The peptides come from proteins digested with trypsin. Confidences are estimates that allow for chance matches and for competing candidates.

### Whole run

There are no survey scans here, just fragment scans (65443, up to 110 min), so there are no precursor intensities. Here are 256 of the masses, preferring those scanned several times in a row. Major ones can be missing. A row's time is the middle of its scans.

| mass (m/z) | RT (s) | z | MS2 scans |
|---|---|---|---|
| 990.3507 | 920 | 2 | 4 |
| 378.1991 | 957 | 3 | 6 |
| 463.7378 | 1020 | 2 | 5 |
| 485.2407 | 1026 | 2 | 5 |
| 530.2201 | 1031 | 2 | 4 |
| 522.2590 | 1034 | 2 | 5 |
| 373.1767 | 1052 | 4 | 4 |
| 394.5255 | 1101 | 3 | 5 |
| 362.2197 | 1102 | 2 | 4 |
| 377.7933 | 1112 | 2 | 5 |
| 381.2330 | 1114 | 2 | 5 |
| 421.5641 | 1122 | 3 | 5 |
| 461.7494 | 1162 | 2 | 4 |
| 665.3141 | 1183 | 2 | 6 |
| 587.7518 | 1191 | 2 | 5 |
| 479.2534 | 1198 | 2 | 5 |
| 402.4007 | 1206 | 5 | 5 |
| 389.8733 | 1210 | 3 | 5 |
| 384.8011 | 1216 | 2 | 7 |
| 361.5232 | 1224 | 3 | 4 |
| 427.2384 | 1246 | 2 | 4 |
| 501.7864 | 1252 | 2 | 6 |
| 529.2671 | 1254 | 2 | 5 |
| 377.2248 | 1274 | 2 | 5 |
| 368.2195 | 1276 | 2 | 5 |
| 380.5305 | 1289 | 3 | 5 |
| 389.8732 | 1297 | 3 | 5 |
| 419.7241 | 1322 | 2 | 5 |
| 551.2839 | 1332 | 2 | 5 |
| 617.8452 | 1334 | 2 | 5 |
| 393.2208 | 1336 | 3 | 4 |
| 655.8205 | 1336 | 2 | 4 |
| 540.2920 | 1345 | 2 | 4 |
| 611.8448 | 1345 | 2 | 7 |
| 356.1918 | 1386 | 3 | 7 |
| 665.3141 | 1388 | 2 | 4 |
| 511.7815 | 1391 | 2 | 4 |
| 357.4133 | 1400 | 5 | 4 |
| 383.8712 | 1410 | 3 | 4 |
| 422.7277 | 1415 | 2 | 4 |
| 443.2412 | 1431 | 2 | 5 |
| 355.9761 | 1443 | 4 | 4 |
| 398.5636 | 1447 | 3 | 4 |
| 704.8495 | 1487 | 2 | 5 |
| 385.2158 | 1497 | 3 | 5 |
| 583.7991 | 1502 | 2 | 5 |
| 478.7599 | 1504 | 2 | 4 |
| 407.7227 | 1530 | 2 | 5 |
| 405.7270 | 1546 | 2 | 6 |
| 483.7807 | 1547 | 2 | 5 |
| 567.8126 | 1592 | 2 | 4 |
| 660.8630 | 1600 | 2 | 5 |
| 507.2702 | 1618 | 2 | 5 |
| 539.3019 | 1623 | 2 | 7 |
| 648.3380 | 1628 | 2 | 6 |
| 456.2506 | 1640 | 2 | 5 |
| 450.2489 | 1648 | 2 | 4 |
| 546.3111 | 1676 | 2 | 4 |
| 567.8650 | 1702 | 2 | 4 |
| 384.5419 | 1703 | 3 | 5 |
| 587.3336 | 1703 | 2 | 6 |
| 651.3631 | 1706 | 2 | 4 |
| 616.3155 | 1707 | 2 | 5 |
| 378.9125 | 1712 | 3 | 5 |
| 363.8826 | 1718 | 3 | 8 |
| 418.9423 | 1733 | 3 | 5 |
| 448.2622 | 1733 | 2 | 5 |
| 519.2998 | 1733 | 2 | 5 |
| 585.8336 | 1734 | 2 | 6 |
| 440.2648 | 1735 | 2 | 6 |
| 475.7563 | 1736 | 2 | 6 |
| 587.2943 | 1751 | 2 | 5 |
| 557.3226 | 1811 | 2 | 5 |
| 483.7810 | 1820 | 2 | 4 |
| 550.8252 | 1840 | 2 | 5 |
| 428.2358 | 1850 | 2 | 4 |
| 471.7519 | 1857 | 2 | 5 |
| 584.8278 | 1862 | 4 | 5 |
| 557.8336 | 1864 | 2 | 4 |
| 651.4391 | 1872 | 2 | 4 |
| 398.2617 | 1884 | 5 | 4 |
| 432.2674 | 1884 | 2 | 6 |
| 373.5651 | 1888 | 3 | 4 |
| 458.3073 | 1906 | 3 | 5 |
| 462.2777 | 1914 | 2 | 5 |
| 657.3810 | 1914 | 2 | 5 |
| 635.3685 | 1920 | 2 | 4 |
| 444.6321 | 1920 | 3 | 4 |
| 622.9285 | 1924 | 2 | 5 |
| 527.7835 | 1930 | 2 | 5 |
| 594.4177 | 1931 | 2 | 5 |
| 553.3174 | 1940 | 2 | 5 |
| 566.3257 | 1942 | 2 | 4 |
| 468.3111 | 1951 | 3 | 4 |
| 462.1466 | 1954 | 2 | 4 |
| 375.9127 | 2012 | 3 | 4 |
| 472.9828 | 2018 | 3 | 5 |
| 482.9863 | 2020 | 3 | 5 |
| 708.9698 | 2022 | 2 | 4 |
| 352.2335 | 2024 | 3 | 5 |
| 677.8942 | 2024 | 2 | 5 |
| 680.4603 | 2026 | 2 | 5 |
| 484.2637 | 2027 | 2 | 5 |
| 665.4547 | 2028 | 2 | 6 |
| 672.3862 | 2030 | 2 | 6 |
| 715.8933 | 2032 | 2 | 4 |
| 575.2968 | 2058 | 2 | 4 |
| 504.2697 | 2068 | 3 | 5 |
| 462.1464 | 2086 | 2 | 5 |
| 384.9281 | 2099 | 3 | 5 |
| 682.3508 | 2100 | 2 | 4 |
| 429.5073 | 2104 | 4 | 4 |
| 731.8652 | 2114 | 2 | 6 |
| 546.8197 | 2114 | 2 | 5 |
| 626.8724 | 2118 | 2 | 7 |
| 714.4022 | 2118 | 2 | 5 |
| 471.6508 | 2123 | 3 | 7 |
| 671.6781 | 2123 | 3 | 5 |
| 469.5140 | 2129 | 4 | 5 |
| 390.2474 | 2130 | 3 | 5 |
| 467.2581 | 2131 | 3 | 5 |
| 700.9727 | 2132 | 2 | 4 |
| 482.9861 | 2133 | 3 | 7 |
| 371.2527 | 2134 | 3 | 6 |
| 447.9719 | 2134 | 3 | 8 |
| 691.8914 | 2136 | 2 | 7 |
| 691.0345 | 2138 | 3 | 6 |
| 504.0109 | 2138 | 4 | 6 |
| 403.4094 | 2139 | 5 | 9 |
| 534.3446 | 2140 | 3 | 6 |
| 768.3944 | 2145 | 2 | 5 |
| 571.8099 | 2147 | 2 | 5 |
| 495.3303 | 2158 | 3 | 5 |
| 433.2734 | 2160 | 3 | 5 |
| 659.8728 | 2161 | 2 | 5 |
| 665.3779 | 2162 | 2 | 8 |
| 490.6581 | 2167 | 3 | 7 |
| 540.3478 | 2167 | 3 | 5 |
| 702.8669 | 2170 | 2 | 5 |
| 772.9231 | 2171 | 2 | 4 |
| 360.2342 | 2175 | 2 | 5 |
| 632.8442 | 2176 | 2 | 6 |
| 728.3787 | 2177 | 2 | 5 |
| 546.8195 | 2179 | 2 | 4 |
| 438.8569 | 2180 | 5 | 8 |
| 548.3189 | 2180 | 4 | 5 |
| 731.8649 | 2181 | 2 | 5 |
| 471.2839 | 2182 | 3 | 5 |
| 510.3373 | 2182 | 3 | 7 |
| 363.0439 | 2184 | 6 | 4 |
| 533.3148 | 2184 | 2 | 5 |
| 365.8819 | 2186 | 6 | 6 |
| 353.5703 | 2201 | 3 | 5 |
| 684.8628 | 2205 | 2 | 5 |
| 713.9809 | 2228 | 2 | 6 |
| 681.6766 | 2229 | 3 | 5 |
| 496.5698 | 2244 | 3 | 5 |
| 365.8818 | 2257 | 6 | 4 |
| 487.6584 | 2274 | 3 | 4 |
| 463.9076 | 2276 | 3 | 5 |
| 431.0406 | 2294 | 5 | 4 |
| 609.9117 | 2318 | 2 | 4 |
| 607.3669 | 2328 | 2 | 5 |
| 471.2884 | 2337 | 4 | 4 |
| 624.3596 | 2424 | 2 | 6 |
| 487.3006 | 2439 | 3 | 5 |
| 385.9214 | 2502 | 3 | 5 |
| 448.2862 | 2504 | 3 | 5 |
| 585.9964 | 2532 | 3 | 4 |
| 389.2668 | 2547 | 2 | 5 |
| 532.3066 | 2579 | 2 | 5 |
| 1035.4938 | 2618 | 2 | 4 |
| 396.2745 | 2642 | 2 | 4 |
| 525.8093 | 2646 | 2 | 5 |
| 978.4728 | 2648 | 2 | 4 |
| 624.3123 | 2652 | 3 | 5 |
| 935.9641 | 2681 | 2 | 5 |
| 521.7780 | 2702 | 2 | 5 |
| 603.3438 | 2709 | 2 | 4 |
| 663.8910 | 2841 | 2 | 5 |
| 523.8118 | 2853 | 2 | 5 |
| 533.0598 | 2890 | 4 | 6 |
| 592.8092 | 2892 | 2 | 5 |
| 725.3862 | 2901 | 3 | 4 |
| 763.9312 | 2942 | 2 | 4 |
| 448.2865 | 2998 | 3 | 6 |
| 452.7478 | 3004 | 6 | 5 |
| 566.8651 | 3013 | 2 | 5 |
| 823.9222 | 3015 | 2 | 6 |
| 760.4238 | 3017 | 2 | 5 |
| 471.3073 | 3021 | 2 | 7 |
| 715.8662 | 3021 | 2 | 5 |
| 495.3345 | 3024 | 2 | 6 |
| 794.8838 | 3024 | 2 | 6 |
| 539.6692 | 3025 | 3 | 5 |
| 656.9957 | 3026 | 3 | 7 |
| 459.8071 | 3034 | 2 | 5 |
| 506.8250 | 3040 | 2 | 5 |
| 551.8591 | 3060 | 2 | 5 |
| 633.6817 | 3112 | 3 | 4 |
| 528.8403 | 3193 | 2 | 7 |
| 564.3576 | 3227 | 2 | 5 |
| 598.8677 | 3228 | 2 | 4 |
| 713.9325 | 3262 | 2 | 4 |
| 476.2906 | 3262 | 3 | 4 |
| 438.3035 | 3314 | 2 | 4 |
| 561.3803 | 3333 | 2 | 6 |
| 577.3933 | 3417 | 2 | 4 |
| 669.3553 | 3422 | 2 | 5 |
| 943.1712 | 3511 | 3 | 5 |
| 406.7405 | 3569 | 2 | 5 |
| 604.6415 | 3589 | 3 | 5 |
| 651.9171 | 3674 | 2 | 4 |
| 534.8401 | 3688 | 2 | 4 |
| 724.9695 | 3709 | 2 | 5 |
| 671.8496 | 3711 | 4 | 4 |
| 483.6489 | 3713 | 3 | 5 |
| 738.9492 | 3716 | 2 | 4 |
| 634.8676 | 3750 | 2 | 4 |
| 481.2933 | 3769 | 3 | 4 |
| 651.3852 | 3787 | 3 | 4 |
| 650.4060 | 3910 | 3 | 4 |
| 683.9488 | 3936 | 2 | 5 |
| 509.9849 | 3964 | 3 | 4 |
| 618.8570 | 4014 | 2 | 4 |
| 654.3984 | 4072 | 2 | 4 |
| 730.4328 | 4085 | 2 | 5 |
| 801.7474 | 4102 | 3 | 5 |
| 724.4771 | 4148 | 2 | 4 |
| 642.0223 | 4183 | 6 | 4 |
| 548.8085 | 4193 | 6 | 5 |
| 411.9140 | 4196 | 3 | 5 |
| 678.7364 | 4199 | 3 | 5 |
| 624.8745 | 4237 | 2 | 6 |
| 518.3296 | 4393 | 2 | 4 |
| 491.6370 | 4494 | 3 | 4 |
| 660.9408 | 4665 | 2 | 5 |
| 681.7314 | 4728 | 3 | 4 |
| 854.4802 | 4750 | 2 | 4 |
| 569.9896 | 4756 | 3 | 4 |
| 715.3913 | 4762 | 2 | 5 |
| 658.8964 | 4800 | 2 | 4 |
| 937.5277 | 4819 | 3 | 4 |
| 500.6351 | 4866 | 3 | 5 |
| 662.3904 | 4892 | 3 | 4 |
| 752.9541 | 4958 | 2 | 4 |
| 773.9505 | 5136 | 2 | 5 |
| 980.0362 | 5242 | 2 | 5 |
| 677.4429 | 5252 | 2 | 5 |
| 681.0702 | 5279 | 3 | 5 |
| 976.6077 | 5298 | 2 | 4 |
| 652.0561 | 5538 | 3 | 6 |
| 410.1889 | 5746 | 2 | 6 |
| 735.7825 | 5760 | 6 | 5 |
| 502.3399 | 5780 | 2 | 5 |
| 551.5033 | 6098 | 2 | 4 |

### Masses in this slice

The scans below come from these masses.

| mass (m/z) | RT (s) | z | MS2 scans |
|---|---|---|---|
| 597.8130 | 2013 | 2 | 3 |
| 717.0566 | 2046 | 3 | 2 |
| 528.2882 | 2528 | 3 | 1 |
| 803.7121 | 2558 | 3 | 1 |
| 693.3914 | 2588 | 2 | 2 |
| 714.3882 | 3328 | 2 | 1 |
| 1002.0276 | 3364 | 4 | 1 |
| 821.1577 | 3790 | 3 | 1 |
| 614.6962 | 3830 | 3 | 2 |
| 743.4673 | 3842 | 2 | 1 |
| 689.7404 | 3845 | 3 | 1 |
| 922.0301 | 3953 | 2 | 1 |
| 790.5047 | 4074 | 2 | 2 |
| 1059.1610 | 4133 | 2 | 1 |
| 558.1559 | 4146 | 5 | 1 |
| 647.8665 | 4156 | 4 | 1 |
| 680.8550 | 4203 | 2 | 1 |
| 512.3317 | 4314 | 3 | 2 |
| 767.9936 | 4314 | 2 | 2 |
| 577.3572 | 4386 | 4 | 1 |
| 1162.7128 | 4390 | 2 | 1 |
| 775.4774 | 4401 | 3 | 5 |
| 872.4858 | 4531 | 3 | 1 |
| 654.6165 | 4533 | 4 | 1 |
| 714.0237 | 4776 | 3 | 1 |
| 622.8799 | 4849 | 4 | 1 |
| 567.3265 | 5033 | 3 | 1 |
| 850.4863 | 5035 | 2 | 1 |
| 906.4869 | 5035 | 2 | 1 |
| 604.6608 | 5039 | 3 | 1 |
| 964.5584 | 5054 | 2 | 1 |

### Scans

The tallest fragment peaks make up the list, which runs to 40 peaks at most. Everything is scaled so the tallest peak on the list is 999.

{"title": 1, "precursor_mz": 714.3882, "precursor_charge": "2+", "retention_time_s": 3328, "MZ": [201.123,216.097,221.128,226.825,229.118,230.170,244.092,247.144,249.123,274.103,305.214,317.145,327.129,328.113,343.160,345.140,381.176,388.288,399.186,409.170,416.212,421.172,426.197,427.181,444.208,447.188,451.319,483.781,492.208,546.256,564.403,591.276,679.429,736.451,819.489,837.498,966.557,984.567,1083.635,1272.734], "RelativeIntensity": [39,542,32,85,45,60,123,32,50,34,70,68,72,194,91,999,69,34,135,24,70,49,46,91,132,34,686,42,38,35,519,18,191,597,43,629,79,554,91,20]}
Matches:
#1 TNEVFTGDIK[TMTpro] - 99%
Marked peaks:
345.14 b3+
451.32 y1+
837.50 y5+
736.45 y4+
984.57 y6+
216.10 b2+
564.40 y2+
328.11 b3-NH3+
679.43 y3+
444.21 b4+
244.09 NE internal
1083.64 y7+
343.16 NEV internal
427.18 b4-NH3+
966.56 y6-H2O+
327.13 b3-H2O+
416.21 a4+
305.21 tag ion
317.15 a3+
249.12 FT internal
421.17 FTGD internal
426.20 b4-H2O+
229.12 EV internal
819.49 y5-H2O+
483.78 y6-H2O++
201.12 EV-CO internal
274.10 TGD internal
247.14 VF internal
221.13 FT-CO internal
591.28 b5+

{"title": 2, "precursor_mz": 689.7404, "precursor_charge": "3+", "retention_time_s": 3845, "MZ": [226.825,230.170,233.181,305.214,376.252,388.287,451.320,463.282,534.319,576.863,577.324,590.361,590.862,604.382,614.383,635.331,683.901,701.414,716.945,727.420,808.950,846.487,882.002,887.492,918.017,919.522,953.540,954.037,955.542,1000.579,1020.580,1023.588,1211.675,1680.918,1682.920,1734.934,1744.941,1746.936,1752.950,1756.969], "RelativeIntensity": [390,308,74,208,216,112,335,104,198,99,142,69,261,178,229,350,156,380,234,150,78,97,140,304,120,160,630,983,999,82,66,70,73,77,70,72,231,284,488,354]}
Matches:
#1 [TMTpro]-ASGDK[TMTpro]LWSYK[TMTpro] - 99%
Marked peaks:
701.41 y3+
635.33 b4+
451.32 y1+
887.49 y4+
590.86 b6++
716.95 y6++
614.38 y2+
376.25 b1+
305.21 tag ion
534.32 b5++
683.90 b7++
727.42 b8++
463.28 b2+
846.49 y9++
1000.58 y5+
808.95 b9++

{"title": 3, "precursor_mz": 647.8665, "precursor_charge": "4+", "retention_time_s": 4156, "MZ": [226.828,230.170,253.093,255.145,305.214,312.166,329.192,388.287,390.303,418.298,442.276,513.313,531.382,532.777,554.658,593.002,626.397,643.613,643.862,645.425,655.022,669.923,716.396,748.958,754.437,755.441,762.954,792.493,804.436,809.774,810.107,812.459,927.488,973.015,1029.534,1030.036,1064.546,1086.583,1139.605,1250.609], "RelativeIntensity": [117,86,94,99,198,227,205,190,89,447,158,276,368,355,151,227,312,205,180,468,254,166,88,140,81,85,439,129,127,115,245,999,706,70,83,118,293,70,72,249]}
Matches:
#1 [TMTpro]-LINFNK[TMTpro]GEHDGELAIGPR - 99%
Marked peaks:
812.46 y8+
927.49 y9+
645.43 b3+
418.30 b1+
762.95 b8++
531.38 b2+
532.78 y10++
626.40 y6+
1064.55 y10+
513.31 y5+
655.02 b12+++
1250.61 y12+
312.17 y3-NH3+
593.00 b10+++
643.61 prec-NH3++++
329.19 y3+
305.21 tag ion
643.86 prec-NH3++++ isotope
669.92 b6++
442.28 y4+
554.66 b9+++
792.49 b4+
1030.04 y16++ isotope
255.15 y2-NH3+
253.09 HD internal
390.30 a1+
716.40 b14+++
755.44 y7+
1029.53 y16++
754.44 b8-NH3++
973.02 b12-H2O++

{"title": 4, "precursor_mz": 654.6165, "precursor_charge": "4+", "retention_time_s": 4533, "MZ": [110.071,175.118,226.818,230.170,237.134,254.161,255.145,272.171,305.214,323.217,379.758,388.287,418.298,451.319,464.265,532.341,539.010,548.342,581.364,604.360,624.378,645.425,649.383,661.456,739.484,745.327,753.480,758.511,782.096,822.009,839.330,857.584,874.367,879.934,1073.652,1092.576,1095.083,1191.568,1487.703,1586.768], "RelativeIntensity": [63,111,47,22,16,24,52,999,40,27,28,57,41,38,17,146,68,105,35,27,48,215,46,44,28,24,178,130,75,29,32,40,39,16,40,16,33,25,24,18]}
Matches:
#1 [TMTpro]-LNLLVTDK[TMTpro]HVEGWDDPR - 99%
Marked peaks:
272.17 y2+
645.43 b3+
753.48 b8++
532.34 b2+
758.51 b4+
175.12 y1+
548.34 b9+++
782.10 b15+++
110.07 Imm-H
255.15 y2-NH3+
624.38 b11+++
649.38 TDK[TMTpro] internal
418.30 b1+
1073.65 b7+
857.58 b5+
305.21 tag ion
874.37 y7+
581.36 b10+++
822.01 b9++
254.16 y2-H2O+
745.33 y6+
237.13 HV internal
879.93 y12++

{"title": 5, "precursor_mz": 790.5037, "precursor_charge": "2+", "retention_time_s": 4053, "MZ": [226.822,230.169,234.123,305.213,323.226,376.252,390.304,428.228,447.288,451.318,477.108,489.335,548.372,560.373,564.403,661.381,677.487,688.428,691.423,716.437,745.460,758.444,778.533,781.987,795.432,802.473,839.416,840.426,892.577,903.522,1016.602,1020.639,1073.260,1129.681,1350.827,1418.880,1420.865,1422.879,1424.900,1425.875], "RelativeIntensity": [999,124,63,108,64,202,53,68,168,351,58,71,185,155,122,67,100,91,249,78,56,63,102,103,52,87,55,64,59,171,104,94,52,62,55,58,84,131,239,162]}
Matches:
#1 [TMTpro]-AALQNTILK[TMTpro] - 99%
Marked peaks:
451.32 y1+
376.25 b1+
903.52 b6+
447.29 b2+
560.37 b3+
564.40 y2+
305.21 tag ion
1016.60 b7+
781.99 prec-NH3++
778.53 y4+
677.49 y3+
1020.64 y6+
688.43 b4+
802.47 b5+
1129.68 b8+
892.58 y5+

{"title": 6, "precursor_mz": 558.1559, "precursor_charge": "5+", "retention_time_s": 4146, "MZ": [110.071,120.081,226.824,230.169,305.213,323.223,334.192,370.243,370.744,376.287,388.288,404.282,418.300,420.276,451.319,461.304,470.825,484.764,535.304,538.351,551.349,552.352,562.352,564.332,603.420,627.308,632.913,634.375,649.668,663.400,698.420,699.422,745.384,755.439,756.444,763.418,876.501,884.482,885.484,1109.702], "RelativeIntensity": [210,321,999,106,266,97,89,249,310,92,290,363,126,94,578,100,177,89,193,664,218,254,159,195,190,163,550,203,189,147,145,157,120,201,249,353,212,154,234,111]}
Matches:
#1 [TMTpro]-TEVELLK[TMTpro]TPNLGK[TMTpro]K[TMTpro] - 95%
Marked peaks:
451.32 y1+
632.91 y6++
763.42 b4+
305.21 tag ion
876.50 b5+
634.38 b3+
535.30 b2+
470.83 y3++

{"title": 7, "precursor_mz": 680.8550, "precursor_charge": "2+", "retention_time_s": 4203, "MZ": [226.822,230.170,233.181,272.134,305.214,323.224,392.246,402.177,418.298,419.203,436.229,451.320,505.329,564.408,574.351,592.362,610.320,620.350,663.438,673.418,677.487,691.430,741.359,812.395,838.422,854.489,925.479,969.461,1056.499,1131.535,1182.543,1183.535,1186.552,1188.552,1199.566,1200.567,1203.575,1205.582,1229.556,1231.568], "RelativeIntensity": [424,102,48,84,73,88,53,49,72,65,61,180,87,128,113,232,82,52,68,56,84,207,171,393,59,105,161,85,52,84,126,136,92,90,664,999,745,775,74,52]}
Matches:
#1 [TMTpro]-SMSMAIFNR - 99%
Marked peaks:
812.40 b5+
741.36 b4+
925.48 b6+
969.46 y8+
272.13 y2-NH3+
610.32 b3+
305.21 tag ion
419.20 y3-NH3+
436.23 y3+
838.42 y7+
392.25 b1+
620.35 y5+

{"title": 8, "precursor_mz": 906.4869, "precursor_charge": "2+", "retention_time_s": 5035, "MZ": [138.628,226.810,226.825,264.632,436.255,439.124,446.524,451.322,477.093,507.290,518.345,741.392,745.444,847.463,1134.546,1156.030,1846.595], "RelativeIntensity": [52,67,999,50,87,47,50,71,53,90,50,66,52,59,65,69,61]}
Matches:
#1 [TMTpro]-MAYAMDFINK[TMTpro] - 99%
Marked peaks:
507.29 b2+
436.26 b1+
451.32 y1+
741.39 b4+
1134.55 b7+

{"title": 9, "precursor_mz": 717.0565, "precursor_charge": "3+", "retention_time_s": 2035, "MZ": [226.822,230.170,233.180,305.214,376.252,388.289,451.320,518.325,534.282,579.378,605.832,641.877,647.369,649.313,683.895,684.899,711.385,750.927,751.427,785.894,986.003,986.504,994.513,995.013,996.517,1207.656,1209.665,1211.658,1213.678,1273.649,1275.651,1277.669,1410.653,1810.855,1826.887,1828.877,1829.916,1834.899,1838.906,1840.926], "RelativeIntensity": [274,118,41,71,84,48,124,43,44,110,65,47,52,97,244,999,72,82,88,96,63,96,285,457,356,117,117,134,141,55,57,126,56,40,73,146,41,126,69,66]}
Matches:
#1 [TMTpro]-NN[Deamidated]DK[TMTpro]ESTGDQK[TMTpro] - 50%
#2 [TMTpro]-N[Deamidated]NDK[TMTpro]ESTGDQK[TMTpro] - 30%
The doubt is over which residue is modified.
Marked peaks (best match):
451.32 y1+
579.38 y2+
649.31 b3+
785.89 b9++
751.43 y4+
750.93 y8++
711.39 prec-NH3+++
305.21 tag ion
605.83 b5++
534.28 b2+

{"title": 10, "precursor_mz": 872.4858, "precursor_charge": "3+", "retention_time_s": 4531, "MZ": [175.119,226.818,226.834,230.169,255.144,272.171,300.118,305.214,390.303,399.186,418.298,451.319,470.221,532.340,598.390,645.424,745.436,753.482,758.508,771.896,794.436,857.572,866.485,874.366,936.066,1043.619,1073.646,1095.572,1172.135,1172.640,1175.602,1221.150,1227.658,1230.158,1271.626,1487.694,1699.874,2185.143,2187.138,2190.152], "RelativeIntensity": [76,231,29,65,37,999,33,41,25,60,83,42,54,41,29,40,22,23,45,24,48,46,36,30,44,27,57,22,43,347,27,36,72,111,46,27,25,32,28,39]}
Same neutral mass as scan 4, in a different charge state and at about the same time. Shared peaks include that scan's b3+, b4+, b5+, b7+, b8++, y1+, y2+ and y7+.
Matches:
#1 [TMTpro]-LNLLVTDK[TMTpro]HVEGWDDPR - 99%
Marked peaks:
272.17 y2+
1172.64 b15++
418.30 b1+
175.12 y1+
1073.65 b7+
857.57 b5+
758.51 b4+
936.07 b11++
532.34 b2+
305.21 tag ion
645.42 b3+
255.14 y2-NH3+
866.49 prec-H2O+++
874.37 y7+
390.30 a1+
771.90 y10++
753.48 b8++

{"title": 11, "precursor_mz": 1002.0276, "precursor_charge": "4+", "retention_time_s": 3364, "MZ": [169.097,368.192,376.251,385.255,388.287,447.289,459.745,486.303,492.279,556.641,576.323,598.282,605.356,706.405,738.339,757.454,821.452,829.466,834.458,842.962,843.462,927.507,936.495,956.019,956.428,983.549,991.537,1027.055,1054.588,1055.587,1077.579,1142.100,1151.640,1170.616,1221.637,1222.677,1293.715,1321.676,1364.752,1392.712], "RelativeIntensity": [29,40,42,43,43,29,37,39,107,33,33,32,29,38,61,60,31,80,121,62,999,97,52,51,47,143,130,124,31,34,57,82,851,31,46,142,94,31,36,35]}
Matches:
#1 [TMTpro]-AAGTTTESETK[TMTpro]PAGAATEGTAEAAAPAPEATVTPIR - 99%
Marked peaks:
843.46 b11++
1151.64 y11+
983.55 y9+
1222.68 y12+
991.54 b15++
1027.06 b16++
834.46 b11-H2O++
492.28 y9++
927.51 b13++
1293.72 y13+
1142.10 b18++
757.45 y7+
1077.58 b17++
936.50 b7+
956.02 b14++
385.26 y3+
376.25 b1+
368.19 PAGAA internal
486.30 y4+
706.41 b5+
1364.75 y14+
1055.59 y10+ isotope
576.32 y11++
1170.62 b19++
1054.59 y10+
447.29 b2+
169.10 PA internal
605.36 b4+

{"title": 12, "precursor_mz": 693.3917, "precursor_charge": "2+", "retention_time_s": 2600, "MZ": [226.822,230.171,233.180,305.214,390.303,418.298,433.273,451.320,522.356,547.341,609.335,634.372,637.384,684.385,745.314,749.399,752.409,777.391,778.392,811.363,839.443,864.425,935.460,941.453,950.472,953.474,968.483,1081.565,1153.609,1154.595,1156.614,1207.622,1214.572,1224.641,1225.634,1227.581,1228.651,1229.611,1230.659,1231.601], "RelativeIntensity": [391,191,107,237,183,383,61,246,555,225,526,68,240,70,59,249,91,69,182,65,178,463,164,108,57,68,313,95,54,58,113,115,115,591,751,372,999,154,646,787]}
Matches:
#1 [TMTpro]-IESDDAK[TMTpro] - 99%
Marked peaks:
522.36 y2+
864.43 b5+
418.30 b1+
968.48 y6+
749.40 b4+
451.32 y1+
637.38 y3+
305.21 tag ion
547.34 b2+
390.30 a1+
839.44 y5+
935.46 b6+
752.41 y4+
684.39 prec-H2O++
634.37 b3+
950.47 y6-H2O+

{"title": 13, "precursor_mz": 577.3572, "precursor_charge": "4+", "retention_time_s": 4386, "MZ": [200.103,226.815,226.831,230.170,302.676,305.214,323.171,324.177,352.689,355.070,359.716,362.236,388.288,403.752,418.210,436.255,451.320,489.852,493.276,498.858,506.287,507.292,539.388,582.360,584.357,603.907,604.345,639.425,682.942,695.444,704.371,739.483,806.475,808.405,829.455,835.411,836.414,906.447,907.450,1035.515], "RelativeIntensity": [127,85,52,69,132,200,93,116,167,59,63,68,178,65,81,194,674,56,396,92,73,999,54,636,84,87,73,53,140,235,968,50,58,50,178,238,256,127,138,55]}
Matches:
#1 [TMTpro]-MAPPQISAE[Dehydrated]VLK[TMTpro]K[TMTpro] - 65%
Marked peaks:
507.29 b2+
451.32 y1+
305.21 tag ion
436.26 b1+
829.46 b5+
682.94 y7++
323.17 PPQ internal
498.86 y3++
603.91 y5++
604.35 b3+
639.43 y6++
739.48 y8++

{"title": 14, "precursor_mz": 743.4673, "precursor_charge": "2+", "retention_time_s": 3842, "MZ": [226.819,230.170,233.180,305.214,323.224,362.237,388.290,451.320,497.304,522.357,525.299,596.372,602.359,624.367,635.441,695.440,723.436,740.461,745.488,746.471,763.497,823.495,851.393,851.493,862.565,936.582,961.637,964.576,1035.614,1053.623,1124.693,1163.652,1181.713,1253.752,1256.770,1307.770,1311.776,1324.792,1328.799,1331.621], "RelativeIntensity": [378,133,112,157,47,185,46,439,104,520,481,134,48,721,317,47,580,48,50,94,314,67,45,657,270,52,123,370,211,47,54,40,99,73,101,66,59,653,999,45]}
Matches:
#1 [TMTpro]-GYVVQIAK[TMTpro] - 99%
Marked peaks:
624.37 b3+
851.49 b5+
723.44 b4+
522.36 y2+
525.30 b2+
451.32 y1+
964.58 b6+
635.44 y3+
763.50 y4+
862.57 y5+
1035.61 b7+
362.24 b1+
305.21 tag ion
596.37 a3+
961.64 y6+
497.30 a2+
746.47 y4-NH3+
823.50 a5+
1124.69 y7+
936.58 a6+
745.49 y4-H2O+
695.44 a4+

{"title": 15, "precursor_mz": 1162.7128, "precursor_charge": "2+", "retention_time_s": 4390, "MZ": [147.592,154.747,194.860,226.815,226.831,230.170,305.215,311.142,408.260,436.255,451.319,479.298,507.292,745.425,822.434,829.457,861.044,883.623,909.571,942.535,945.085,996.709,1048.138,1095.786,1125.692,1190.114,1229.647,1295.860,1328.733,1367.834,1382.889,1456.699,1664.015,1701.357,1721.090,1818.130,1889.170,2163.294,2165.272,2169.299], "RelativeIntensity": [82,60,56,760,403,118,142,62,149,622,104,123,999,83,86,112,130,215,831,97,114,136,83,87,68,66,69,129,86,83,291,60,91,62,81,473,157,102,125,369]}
Matches:
#1 [TMTpro]-MAPPQISAEVLK[TMTpro]K[TMTpro] - 99%
Marked peaks:
507.29 b2+
909.57 y11++
436.26 b1+
1818.13 y11+
1382.89 y7+
883.62 y2+
1889.17 y12+
408.26 a1+
305.22 tag ion
996.71 y3+
861.04 y10++
1295.86 y6+
479.30 a2+
945.09 y12++
829.46 b5+
451.32 y1+
942.54 b6+
1095.79 y4+
1328.73 b10+
1721.09 y10+
1229.65 b9+

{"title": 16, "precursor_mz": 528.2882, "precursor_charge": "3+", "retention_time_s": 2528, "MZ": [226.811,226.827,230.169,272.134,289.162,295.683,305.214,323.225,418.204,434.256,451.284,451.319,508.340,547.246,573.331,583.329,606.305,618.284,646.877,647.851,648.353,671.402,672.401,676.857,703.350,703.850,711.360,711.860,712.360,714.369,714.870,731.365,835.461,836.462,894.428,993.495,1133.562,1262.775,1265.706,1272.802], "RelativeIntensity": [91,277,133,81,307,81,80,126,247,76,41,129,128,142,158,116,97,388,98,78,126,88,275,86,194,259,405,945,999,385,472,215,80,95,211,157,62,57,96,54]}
Matches:
#1 [TMTpro]-ERVYLAEEGGR - 99%
Marked peaks:
618.28 y6+
289.16 y3+
672.40 b3-NH3+
418.20 y4+
731.37 y7+
894.43 y8+
573.33 b2-NH3+
993.50 y9+
547.25 y5+
583.33 b7++
295.68 b2++
272.13 y3-NH3+
835.46 b4-NH3+
305.21 tag ion
647.85 b8++
434.26 b1+

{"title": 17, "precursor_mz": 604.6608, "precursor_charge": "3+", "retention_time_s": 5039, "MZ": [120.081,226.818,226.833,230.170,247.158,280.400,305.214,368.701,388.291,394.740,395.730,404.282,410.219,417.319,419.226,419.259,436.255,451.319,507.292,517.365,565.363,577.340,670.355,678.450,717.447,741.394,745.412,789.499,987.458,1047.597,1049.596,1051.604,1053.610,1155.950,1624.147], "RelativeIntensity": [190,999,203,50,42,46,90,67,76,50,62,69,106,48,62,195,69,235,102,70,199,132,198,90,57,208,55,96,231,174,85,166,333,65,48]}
The same neutral mass as scan 8, at another charge and at about the same time. Recurring here: that scan's b1+, b2+, b4+ and y1+.
Matches:
#1 [TMTpro]-MAYAMDFINK[TMTpro] - 99%
Marked peaks:
451.32 y1+
987.46 b6+
741.39 b4+
565.36 y2+
670.36 b3+
120.08 Imm-F
507.29 b2+
678.45 y3+
305.21 tag ion
436.26 b1+

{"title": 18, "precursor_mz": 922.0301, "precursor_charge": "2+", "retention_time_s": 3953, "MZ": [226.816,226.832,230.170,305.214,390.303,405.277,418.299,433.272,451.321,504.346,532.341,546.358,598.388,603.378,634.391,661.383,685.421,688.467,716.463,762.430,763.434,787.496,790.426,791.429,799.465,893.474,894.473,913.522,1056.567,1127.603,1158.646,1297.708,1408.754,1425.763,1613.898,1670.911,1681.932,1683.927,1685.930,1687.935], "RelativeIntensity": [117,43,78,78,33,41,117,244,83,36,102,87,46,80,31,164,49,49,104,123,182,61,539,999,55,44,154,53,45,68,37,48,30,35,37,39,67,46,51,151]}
Matches:
#1 [TMTpro]-LQGIAQQ[Deamidated]NSFK[TMTpro] - 50%
#2 [TMTpro]-LQGIAQ[Deamidated]QNSFK[TMTpro] - 45%
The doubt is over which residue is modified.
Marked peaks (best match):
418.30 b1+
716.46 b4+
546.36 b2+
451.32 y1+
603.38 b3+
305.21 tag ion
1127.60 y7+
787.50 b5+
799.47 y4+
913.52 prec-NH3++
685.42 y3+
688.47 a4+
1297.71 y9+
598.39 y2+
1056.57 y6+
1158.65 b8+
1425.76 y10+
390.30 a1+

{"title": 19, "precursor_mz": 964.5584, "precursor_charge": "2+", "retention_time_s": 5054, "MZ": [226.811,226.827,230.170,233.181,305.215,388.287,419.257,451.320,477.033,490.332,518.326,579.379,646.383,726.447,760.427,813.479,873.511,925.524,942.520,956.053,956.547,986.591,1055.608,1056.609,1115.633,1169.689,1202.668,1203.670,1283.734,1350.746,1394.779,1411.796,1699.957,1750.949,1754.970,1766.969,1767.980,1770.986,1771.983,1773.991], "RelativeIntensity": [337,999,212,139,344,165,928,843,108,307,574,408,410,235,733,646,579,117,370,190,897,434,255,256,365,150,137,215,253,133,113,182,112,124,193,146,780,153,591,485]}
Matches:
#1 [TMTpro]-NVQNLLESFQK[TMTpro] - 99%
Marked peaks:
419.26 b1+
451.32 y1+
760.43 b4+
813.48 y4+
873.51 b5+
518.33 b2+
986.59 b6+
646.38 b3+
579.38 y2+
942.52 y5+
1115.63 b7+
305.22 tag ion
490.33 a2+
1056.61 y6+ isotope
1055.61 y6+
726.45 y3+
956.05 prec-NH3++
1202.67 b8+

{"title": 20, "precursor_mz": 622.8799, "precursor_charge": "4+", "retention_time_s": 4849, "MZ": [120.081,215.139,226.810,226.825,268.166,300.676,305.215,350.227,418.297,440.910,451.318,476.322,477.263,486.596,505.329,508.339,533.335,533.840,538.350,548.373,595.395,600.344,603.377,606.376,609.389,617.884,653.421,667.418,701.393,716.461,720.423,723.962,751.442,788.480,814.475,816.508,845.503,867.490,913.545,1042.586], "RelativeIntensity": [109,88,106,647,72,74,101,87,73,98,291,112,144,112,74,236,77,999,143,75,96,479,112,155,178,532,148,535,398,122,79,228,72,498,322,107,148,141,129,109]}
Matches:
#1 [TMTpro]-DLTK[TMTpro]PAVLEVITPTQVR - 98%
Marked peaks:
533.84 b4++
667.42 b7++
617.88 b6++
788.48 b9++
600.34 y5+
701.39 y6+
814.48 y7+
723.96 b8++
606.38 a3+
913.55 y8+
1042.59 y9+
305.22 tag ion
215.14 LT internal
505.33 a2+
300.68 y5++
268.17 PAV internal

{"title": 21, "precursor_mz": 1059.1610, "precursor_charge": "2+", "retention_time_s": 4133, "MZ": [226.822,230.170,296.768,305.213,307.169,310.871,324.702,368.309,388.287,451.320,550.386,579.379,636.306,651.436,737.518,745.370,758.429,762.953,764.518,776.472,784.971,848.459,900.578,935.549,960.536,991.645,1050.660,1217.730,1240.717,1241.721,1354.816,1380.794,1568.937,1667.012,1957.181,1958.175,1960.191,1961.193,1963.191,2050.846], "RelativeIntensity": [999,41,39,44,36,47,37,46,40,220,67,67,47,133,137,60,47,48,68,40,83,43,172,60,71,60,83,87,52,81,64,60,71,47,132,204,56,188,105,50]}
Matches:
#1 [TMTpro]-K[TMTpro]YPENILTVK[TMTpro] - 99%
Marked peaks:
451.32 y1+
900.58 b2+
737.52 b1+
651.44 y3+
1217.73 y8+
1050.66 prec-NH3++
764.52 y4+
550.39 y2+
991.65 y6+
1380.79 y9+
1240.72 b5+
1667.01 b9+
305.21 tag ion

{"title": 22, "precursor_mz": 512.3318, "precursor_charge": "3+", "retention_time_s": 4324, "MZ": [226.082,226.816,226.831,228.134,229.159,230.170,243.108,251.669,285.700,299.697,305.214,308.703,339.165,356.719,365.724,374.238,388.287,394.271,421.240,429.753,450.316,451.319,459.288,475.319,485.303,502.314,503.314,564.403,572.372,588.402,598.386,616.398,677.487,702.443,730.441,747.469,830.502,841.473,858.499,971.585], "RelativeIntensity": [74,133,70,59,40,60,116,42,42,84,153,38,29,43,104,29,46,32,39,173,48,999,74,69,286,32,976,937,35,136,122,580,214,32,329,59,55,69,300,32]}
Matches:
#1 [TMTpro]-PTINQLIK[TMTpro] - 99%
Marked peaks:
451.32 y1+
503.31 b2+
564.40 y2+
616.40 b3+
730.44 b4+
858.50 b5+
485.30 b2-H2O+
677.49 y3+
305.21 tag ion
588.40 a3+
598.39 b3-H2O+
243.11 NQ internal
841.47 b5-NH3+
475.32 a2+
228.13 IN internal
830.50 a5+
702.44 a4+
971.59 b6+

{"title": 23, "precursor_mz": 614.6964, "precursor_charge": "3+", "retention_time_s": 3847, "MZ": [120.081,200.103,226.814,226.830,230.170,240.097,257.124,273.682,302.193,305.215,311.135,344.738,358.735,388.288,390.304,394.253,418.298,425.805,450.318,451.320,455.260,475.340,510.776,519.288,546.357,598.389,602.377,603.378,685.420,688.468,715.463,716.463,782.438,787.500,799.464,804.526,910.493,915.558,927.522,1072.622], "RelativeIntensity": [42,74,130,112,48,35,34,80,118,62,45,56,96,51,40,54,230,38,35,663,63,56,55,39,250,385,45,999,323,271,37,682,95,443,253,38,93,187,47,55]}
Matches:
#1 [TMTpro]-LQGIAQQNSFK[TMTpro] - 99%
Marked peaks:
603.38 b3+
716.46 b4+
451.32 y1+
787.50 b5+
598.39 y2+
685.42 y3+
688.47 a4+
799.46 y4+
546.36 b2+
418.30 b1+
915.56 b6+
782.44 y4-NH3+
910.49 y5-NH3+
200.10 AQ internal
455.26 y5-H2O++
305.22 tag ion
927.52 y5+
120.08 Imm-F
390.30 a1+
519.29 y6-H2O++
257.12 QQ internal

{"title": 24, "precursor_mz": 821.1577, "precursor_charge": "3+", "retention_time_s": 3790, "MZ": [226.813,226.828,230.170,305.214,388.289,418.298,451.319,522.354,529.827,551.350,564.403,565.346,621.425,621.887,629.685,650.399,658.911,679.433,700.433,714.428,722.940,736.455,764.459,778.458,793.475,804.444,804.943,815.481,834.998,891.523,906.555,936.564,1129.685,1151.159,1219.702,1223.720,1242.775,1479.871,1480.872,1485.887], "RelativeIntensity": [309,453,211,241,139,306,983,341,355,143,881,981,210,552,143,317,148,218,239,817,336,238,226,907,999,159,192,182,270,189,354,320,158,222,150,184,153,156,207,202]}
Matches:
#1 [TMTpro]-K[TMTpro]ASYAIGQQIGGN[Deamidated]LK[TMTpro] - 99%
Marked peaks:
793.48 y5+
451.32 y1+
565.35 b5++
778.46 b9++
564.40 y2+
714.43 b8++
621.89 b6++
529.83 b4++
906.56 y6+
650.40 b7++
835.00 b10++
305.21 tag ion
736.46 y4+
679.43 y3+
815.48 prec-NH3+++
1129.69 b5+
1242.78 b6+
1219.70 y9+

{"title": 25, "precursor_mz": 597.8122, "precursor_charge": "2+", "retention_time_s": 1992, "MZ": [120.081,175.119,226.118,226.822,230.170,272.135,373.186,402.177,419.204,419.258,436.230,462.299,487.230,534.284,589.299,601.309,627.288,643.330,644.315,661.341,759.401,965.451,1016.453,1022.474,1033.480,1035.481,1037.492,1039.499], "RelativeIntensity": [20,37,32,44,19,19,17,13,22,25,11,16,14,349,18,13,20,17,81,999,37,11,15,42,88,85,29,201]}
Matches:
#1 [TMTpro]-NDPQFNR - 95%
Marked peaks:
661.34 y5+
534.28 b2+
644.32 y5-NH3+
175.12 y1+
759.40 b4+
226.12 PQ internal
419.26 b1+
419.20 y3-NH3+
120.08 Imm-F
272.14 y2-NH3+
589.30 prec-NH3++
373.19 PQF internal
487.23 PQFN internal
436.23 y3+

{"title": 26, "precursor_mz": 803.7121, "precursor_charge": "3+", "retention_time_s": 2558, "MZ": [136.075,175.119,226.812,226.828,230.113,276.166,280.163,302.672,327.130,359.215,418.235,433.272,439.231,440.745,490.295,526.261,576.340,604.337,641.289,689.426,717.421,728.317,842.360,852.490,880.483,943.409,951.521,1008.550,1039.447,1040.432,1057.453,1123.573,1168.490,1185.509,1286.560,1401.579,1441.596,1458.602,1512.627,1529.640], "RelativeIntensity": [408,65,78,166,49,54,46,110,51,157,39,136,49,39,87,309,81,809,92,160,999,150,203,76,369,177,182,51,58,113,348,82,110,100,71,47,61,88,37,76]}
Matches:
#1 [TMTpro]-QGNLYAGDTQNTNSDSYTR - 99%
Marked peaks:
717.42 b4+
604.34 b3+
136.08 Imm-Y
880.48 b5+
1057.45 y9+
526.26 y4+
842.36 y7+
951.52 b6+
943.41 y8+
689.43 a4+
728.32 y6+
433.27 b1+
1040.43 y9-NH3+
1168.49 y10-NH3+
1185.51 y10+
641.29 y5+
1458.60 y13+
490.30 b2+
1123.57 b8+
576.34 a3+
852.49 a5+
1529.64 y14+
1286.56 y11+
175.12 y1+
1039.45 y9-H2O+
276.17 y2+
1008.55 b7+
230.11 TQ internal
439.23 y3+
1401.58 y12+
1512.63 y14-NH3+

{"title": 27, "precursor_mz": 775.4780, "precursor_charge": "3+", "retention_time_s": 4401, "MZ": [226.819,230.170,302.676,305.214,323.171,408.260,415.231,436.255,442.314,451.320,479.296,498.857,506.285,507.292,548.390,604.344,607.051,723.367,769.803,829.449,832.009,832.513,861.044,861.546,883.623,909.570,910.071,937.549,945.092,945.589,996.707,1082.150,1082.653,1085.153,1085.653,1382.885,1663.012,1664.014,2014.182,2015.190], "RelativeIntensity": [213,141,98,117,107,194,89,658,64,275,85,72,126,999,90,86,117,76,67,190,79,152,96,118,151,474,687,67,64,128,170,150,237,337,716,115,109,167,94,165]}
The same neutral mass as scan 15, at another charge and at about the same time. Recurring here: scan 15's b5+, y1+, y2+, y3+, y7+, y10++, y11++ and y12++.
Matches:
#1 [TMTpro]-MAPPQISAEVLK[TMTpro]K[TMTpro] - 99%
Marked peaks:
507.29 b2+
910.07 y11++ isotope
436.26 b1+
909.57 y11++
451.32 y1+
408.26 a1+
829.45 b5+
996.71 y3+
883.62 y2+
945.59 y12++ isotope
861.55 y10++ isotope
305.21 tag ion
1382.89 y7+
323.17 PPQ internal
861.04 y10++
548.39 y4++
604.34 b3+
479.30 a2+
498.86 y3++
769.80 prec-NH3+++
937.55 b12++
442.31 y2++
945.09 y12++

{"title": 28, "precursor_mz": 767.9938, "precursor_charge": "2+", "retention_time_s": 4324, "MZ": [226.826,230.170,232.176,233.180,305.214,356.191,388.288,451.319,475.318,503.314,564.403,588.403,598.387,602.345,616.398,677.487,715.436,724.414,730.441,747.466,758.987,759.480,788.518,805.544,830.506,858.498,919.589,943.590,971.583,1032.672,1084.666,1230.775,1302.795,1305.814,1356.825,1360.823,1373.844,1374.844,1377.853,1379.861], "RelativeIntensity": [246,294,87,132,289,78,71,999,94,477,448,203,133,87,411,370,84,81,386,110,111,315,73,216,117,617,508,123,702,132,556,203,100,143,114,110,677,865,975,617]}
Same neutral mass as scan 22, in a different charge state and at about the same time. Shared peaks include that scan's b2+, b3+, b4+, b5+, b6+, y1+, y2+ and y3+.
Matches:
#1 [TMTpro]-PTINQLIK[TMTpro] - 99%
Marked peaks:
451.32 y1+
971.58 b6+
858.50 b5+
1084.67 b7+
919.59 y5+
503.31 b2+
564.40 y2+
616.40 b3+
730.44 b4+
677.49 y3+
759.48 prec-NH3++
305.21 tag ion
805.54 y4+
588.40 a3+
598.39 b3-H2O+
1032.67 y6+
943.59 a6+
830.51 a5+
758.99 prec-H2O++
475.32 a2+
356.19 INQ internal
788.52 y4-NH3+

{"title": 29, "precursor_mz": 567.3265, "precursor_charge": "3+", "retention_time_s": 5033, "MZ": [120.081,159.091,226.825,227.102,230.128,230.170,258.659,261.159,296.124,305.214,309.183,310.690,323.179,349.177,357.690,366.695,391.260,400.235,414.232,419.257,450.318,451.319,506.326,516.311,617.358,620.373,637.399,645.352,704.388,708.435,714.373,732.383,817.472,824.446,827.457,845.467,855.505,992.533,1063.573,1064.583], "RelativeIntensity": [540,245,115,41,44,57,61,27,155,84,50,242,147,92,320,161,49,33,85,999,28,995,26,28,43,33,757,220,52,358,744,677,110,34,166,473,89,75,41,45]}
Matches:
#1 [TMTpro]-NPESLFAWK[TMTpro] - 99%
Marked peaks:
419.26 b1+
451.32 y1+
637.40 y2+
714.37 b4-H2O+
732.38 b4+
120.08 Imm-F
845.47 b5+
708.44 y3+
159.09 Imm-W
310.69 y2-NH3++
645.35 b3+
827.46 b5-H2O+
817.47 a5+
855.51 y4+
305.21 tag ion
992.53 b6+
704.39 a4+
391.26 a1+
1064.58 b7+ isotope
617.36 a3+
227.10 PE internal
1063.57 b7+
620.37 y2-NH3+
516.31 b2+
261.16 LF internal

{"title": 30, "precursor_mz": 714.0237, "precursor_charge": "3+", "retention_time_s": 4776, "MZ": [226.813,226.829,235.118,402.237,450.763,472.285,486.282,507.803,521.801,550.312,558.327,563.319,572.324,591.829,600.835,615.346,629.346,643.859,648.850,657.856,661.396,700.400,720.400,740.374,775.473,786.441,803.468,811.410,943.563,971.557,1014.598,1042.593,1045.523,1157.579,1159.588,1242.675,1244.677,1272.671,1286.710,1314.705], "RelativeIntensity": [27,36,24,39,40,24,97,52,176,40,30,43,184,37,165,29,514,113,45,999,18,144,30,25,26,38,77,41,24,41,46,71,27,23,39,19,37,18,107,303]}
Matches:
#1 [TMTpro]-TWGAPYDPHAFLSSMR - 90%
Marked peaks:
811.41 y7+
720.40 b4+
1045.52 y9+
740.37 y6+

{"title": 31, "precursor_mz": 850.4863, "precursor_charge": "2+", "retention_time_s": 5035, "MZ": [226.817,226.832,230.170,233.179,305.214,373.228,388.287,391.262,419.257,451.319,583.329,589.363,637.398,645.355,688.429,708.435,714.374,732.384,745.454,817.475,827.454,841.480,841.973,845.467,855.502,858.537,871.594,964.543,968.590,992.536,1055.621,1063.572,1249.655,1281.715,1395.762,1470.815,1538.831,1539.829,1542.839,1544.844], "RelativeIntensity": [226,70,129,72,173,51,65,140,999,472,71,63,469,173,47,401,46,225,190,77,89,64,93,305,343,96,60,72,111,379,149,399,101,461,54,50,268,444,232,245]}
The same neutral mass as scan 29, at another charge and at about the same time. Recurring here: scan 29's b4+, b5+, b6+, b7+, y1+, y2+, y3+ and y4+.
Matches:
#1 [TMTpro]-NPESLFAWK[TMTpro] - 99%
Marked peaks:
419.26 b1+
451.32 y1+
637.40 y2+
1281.72 y8+
708.44 y3+
1063.57 b7+
992.54 b6+
855.50 y4+
845.47 b5+
732.38 b4+
645.36 b3+
305.21 tag ion
1055.62 y6+
391.26 a1+
968.59 y5+
1249.66 b8+
841.97 prec-NH3++
827.45 b5-H2O+
817.48 a5+
964.54 a6+
841.48 prec-H2O++
714.37 b4-H2O+

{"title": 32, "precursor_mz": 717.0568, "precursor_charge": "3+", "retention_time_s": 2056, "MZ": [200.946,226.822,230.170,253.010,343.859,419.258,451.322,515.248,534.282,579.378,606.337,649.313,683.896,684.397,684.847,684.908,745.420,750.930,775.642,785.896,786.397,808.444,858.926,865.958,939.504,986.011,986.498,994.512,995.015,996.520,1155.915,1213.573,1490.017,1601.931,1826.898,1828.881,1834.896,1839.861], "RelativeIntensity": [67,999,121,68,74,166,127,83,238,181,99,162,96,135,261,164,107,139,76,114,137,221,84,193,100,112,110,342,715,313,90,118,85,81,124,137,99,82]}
Matches:
#1 [TMTpro]-NN[Deamidated]DK[TMTpro]ESTGDQK[TMTpro] - 99%
Marked peaks:
534.28 b2+
808.44 y9++
865.96 y10++
579.38 y2+
419.26 b1+
649.31 b3+
750.93 y8++
786.40 b9++ isotope
451.32 y1+
785.90 b9++
939.50 y6+

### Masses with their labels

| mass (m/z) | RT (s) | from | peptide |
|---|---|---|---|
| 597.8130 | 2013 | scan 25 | [TMTpro]-NDPQFNR |
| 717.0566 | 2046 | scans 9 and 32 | [TMTpro]-NN[Deamidated]DK[TMTpro]ESTGDQK[TMTpro] |
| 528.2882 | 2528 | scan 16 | [TMTpro]-ERVYLAEEGGR |
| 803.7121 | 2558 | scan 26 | [TMTpro]-QGNLYAGDTQNTNSDSYTR |
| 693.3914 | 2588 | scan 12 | [TMTpro]-IESDDAK[TMTpro] |
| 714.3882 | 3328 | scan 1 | TNEVFTGDIK[TMTpro] |
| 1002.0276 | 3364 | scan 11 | [TMTpro]-AAGTTTESETK[TMTpro]PAGAATEGTAEAAAPAPEATVTPIR |
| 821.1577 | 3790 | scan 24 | [TMTpro]-K[TMTpro]ASYAIGQQIGGN[Deamidated]LK[TMTpro] |
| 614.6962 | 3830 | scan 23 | [TMTpro]-LQGIAQQNSFK[TMTpro] |
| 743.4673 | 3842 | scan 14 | [TMTpro]-GYVVQIAK[TMTpro] |
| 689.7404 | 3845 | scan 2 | [TMTpro]-ASGDK[TMTpro]LWSYK[TMTpro] |
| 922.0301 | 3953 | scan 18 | [TMTpro]-LQGIAQQ[Deamidated]NSFK[TMTpro] (site uncertain) |
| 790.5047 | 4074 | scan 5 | [TMTpro]-AALQNTILK[TMTpro] |
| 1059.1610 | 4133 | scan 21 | [TMTpro]-K[TMTpro]YPENILTVK[TMTpro] |
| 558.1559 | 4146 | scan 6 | [TMTpro]-TEVELLK[TMTpro]TPNLGK[TMTpro]K[TMTpro] |
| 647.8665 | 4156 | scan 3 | [TMTpro]-LINFNK[TMTpro]GEHDGELAIGPR |
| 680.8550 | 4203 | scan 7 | [TMTpro]-SMSMAIFNR |
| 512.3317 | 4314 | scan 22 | [TMTpro]-PTINQLIK[TMTpro] |
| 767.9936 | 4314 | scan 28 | [TMTpro]-PTINQLIK[TMTpro] |
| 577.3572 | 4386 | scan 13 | [TMTpro]-MAPPQISAE[Dehydrated]VLK[TMTpro]K[TMTpro] (uncertain) |
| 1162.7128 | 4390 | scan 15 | [TMTpro]-MAPPQISAEVLK[TMTpro]K[TMTpro] |
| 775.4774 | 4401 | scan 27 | [TMTpro]-MAPPQISAEVLK[TMTpro]K[TMTpro] |
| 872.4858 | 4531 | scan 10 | [TMTpro]-LNLLVTDK[TMTpro]HVEGWDDPR |
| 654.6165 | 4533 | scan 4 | [TMTpro]-LNLLVTDK[TMTpro]HVEGWDDPR |
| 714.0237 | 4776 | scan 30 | [TMTpro]-TWGAPYDPHAFLSSMR |
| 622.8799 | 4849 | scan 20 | [TMTpro]-DLTK[TMTpro]PAVLEVITPTQVR |
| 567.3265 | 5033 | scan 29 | [TMTpro]-NPESLFAWK[TMTpro] |
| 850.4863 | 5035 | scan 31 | [TMTpro]-NPESLFAWK[TMTpro] |
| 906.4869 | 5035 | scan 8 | [TMTpro]-MAYAMDFINK[TMTpro] |
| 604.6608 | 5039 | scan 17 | [TMTpro]-MAYAMDFINK[TMTpro] |
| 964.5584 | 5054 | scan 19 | [TMTpro]-NVQNLLESFQK[TMTpro] |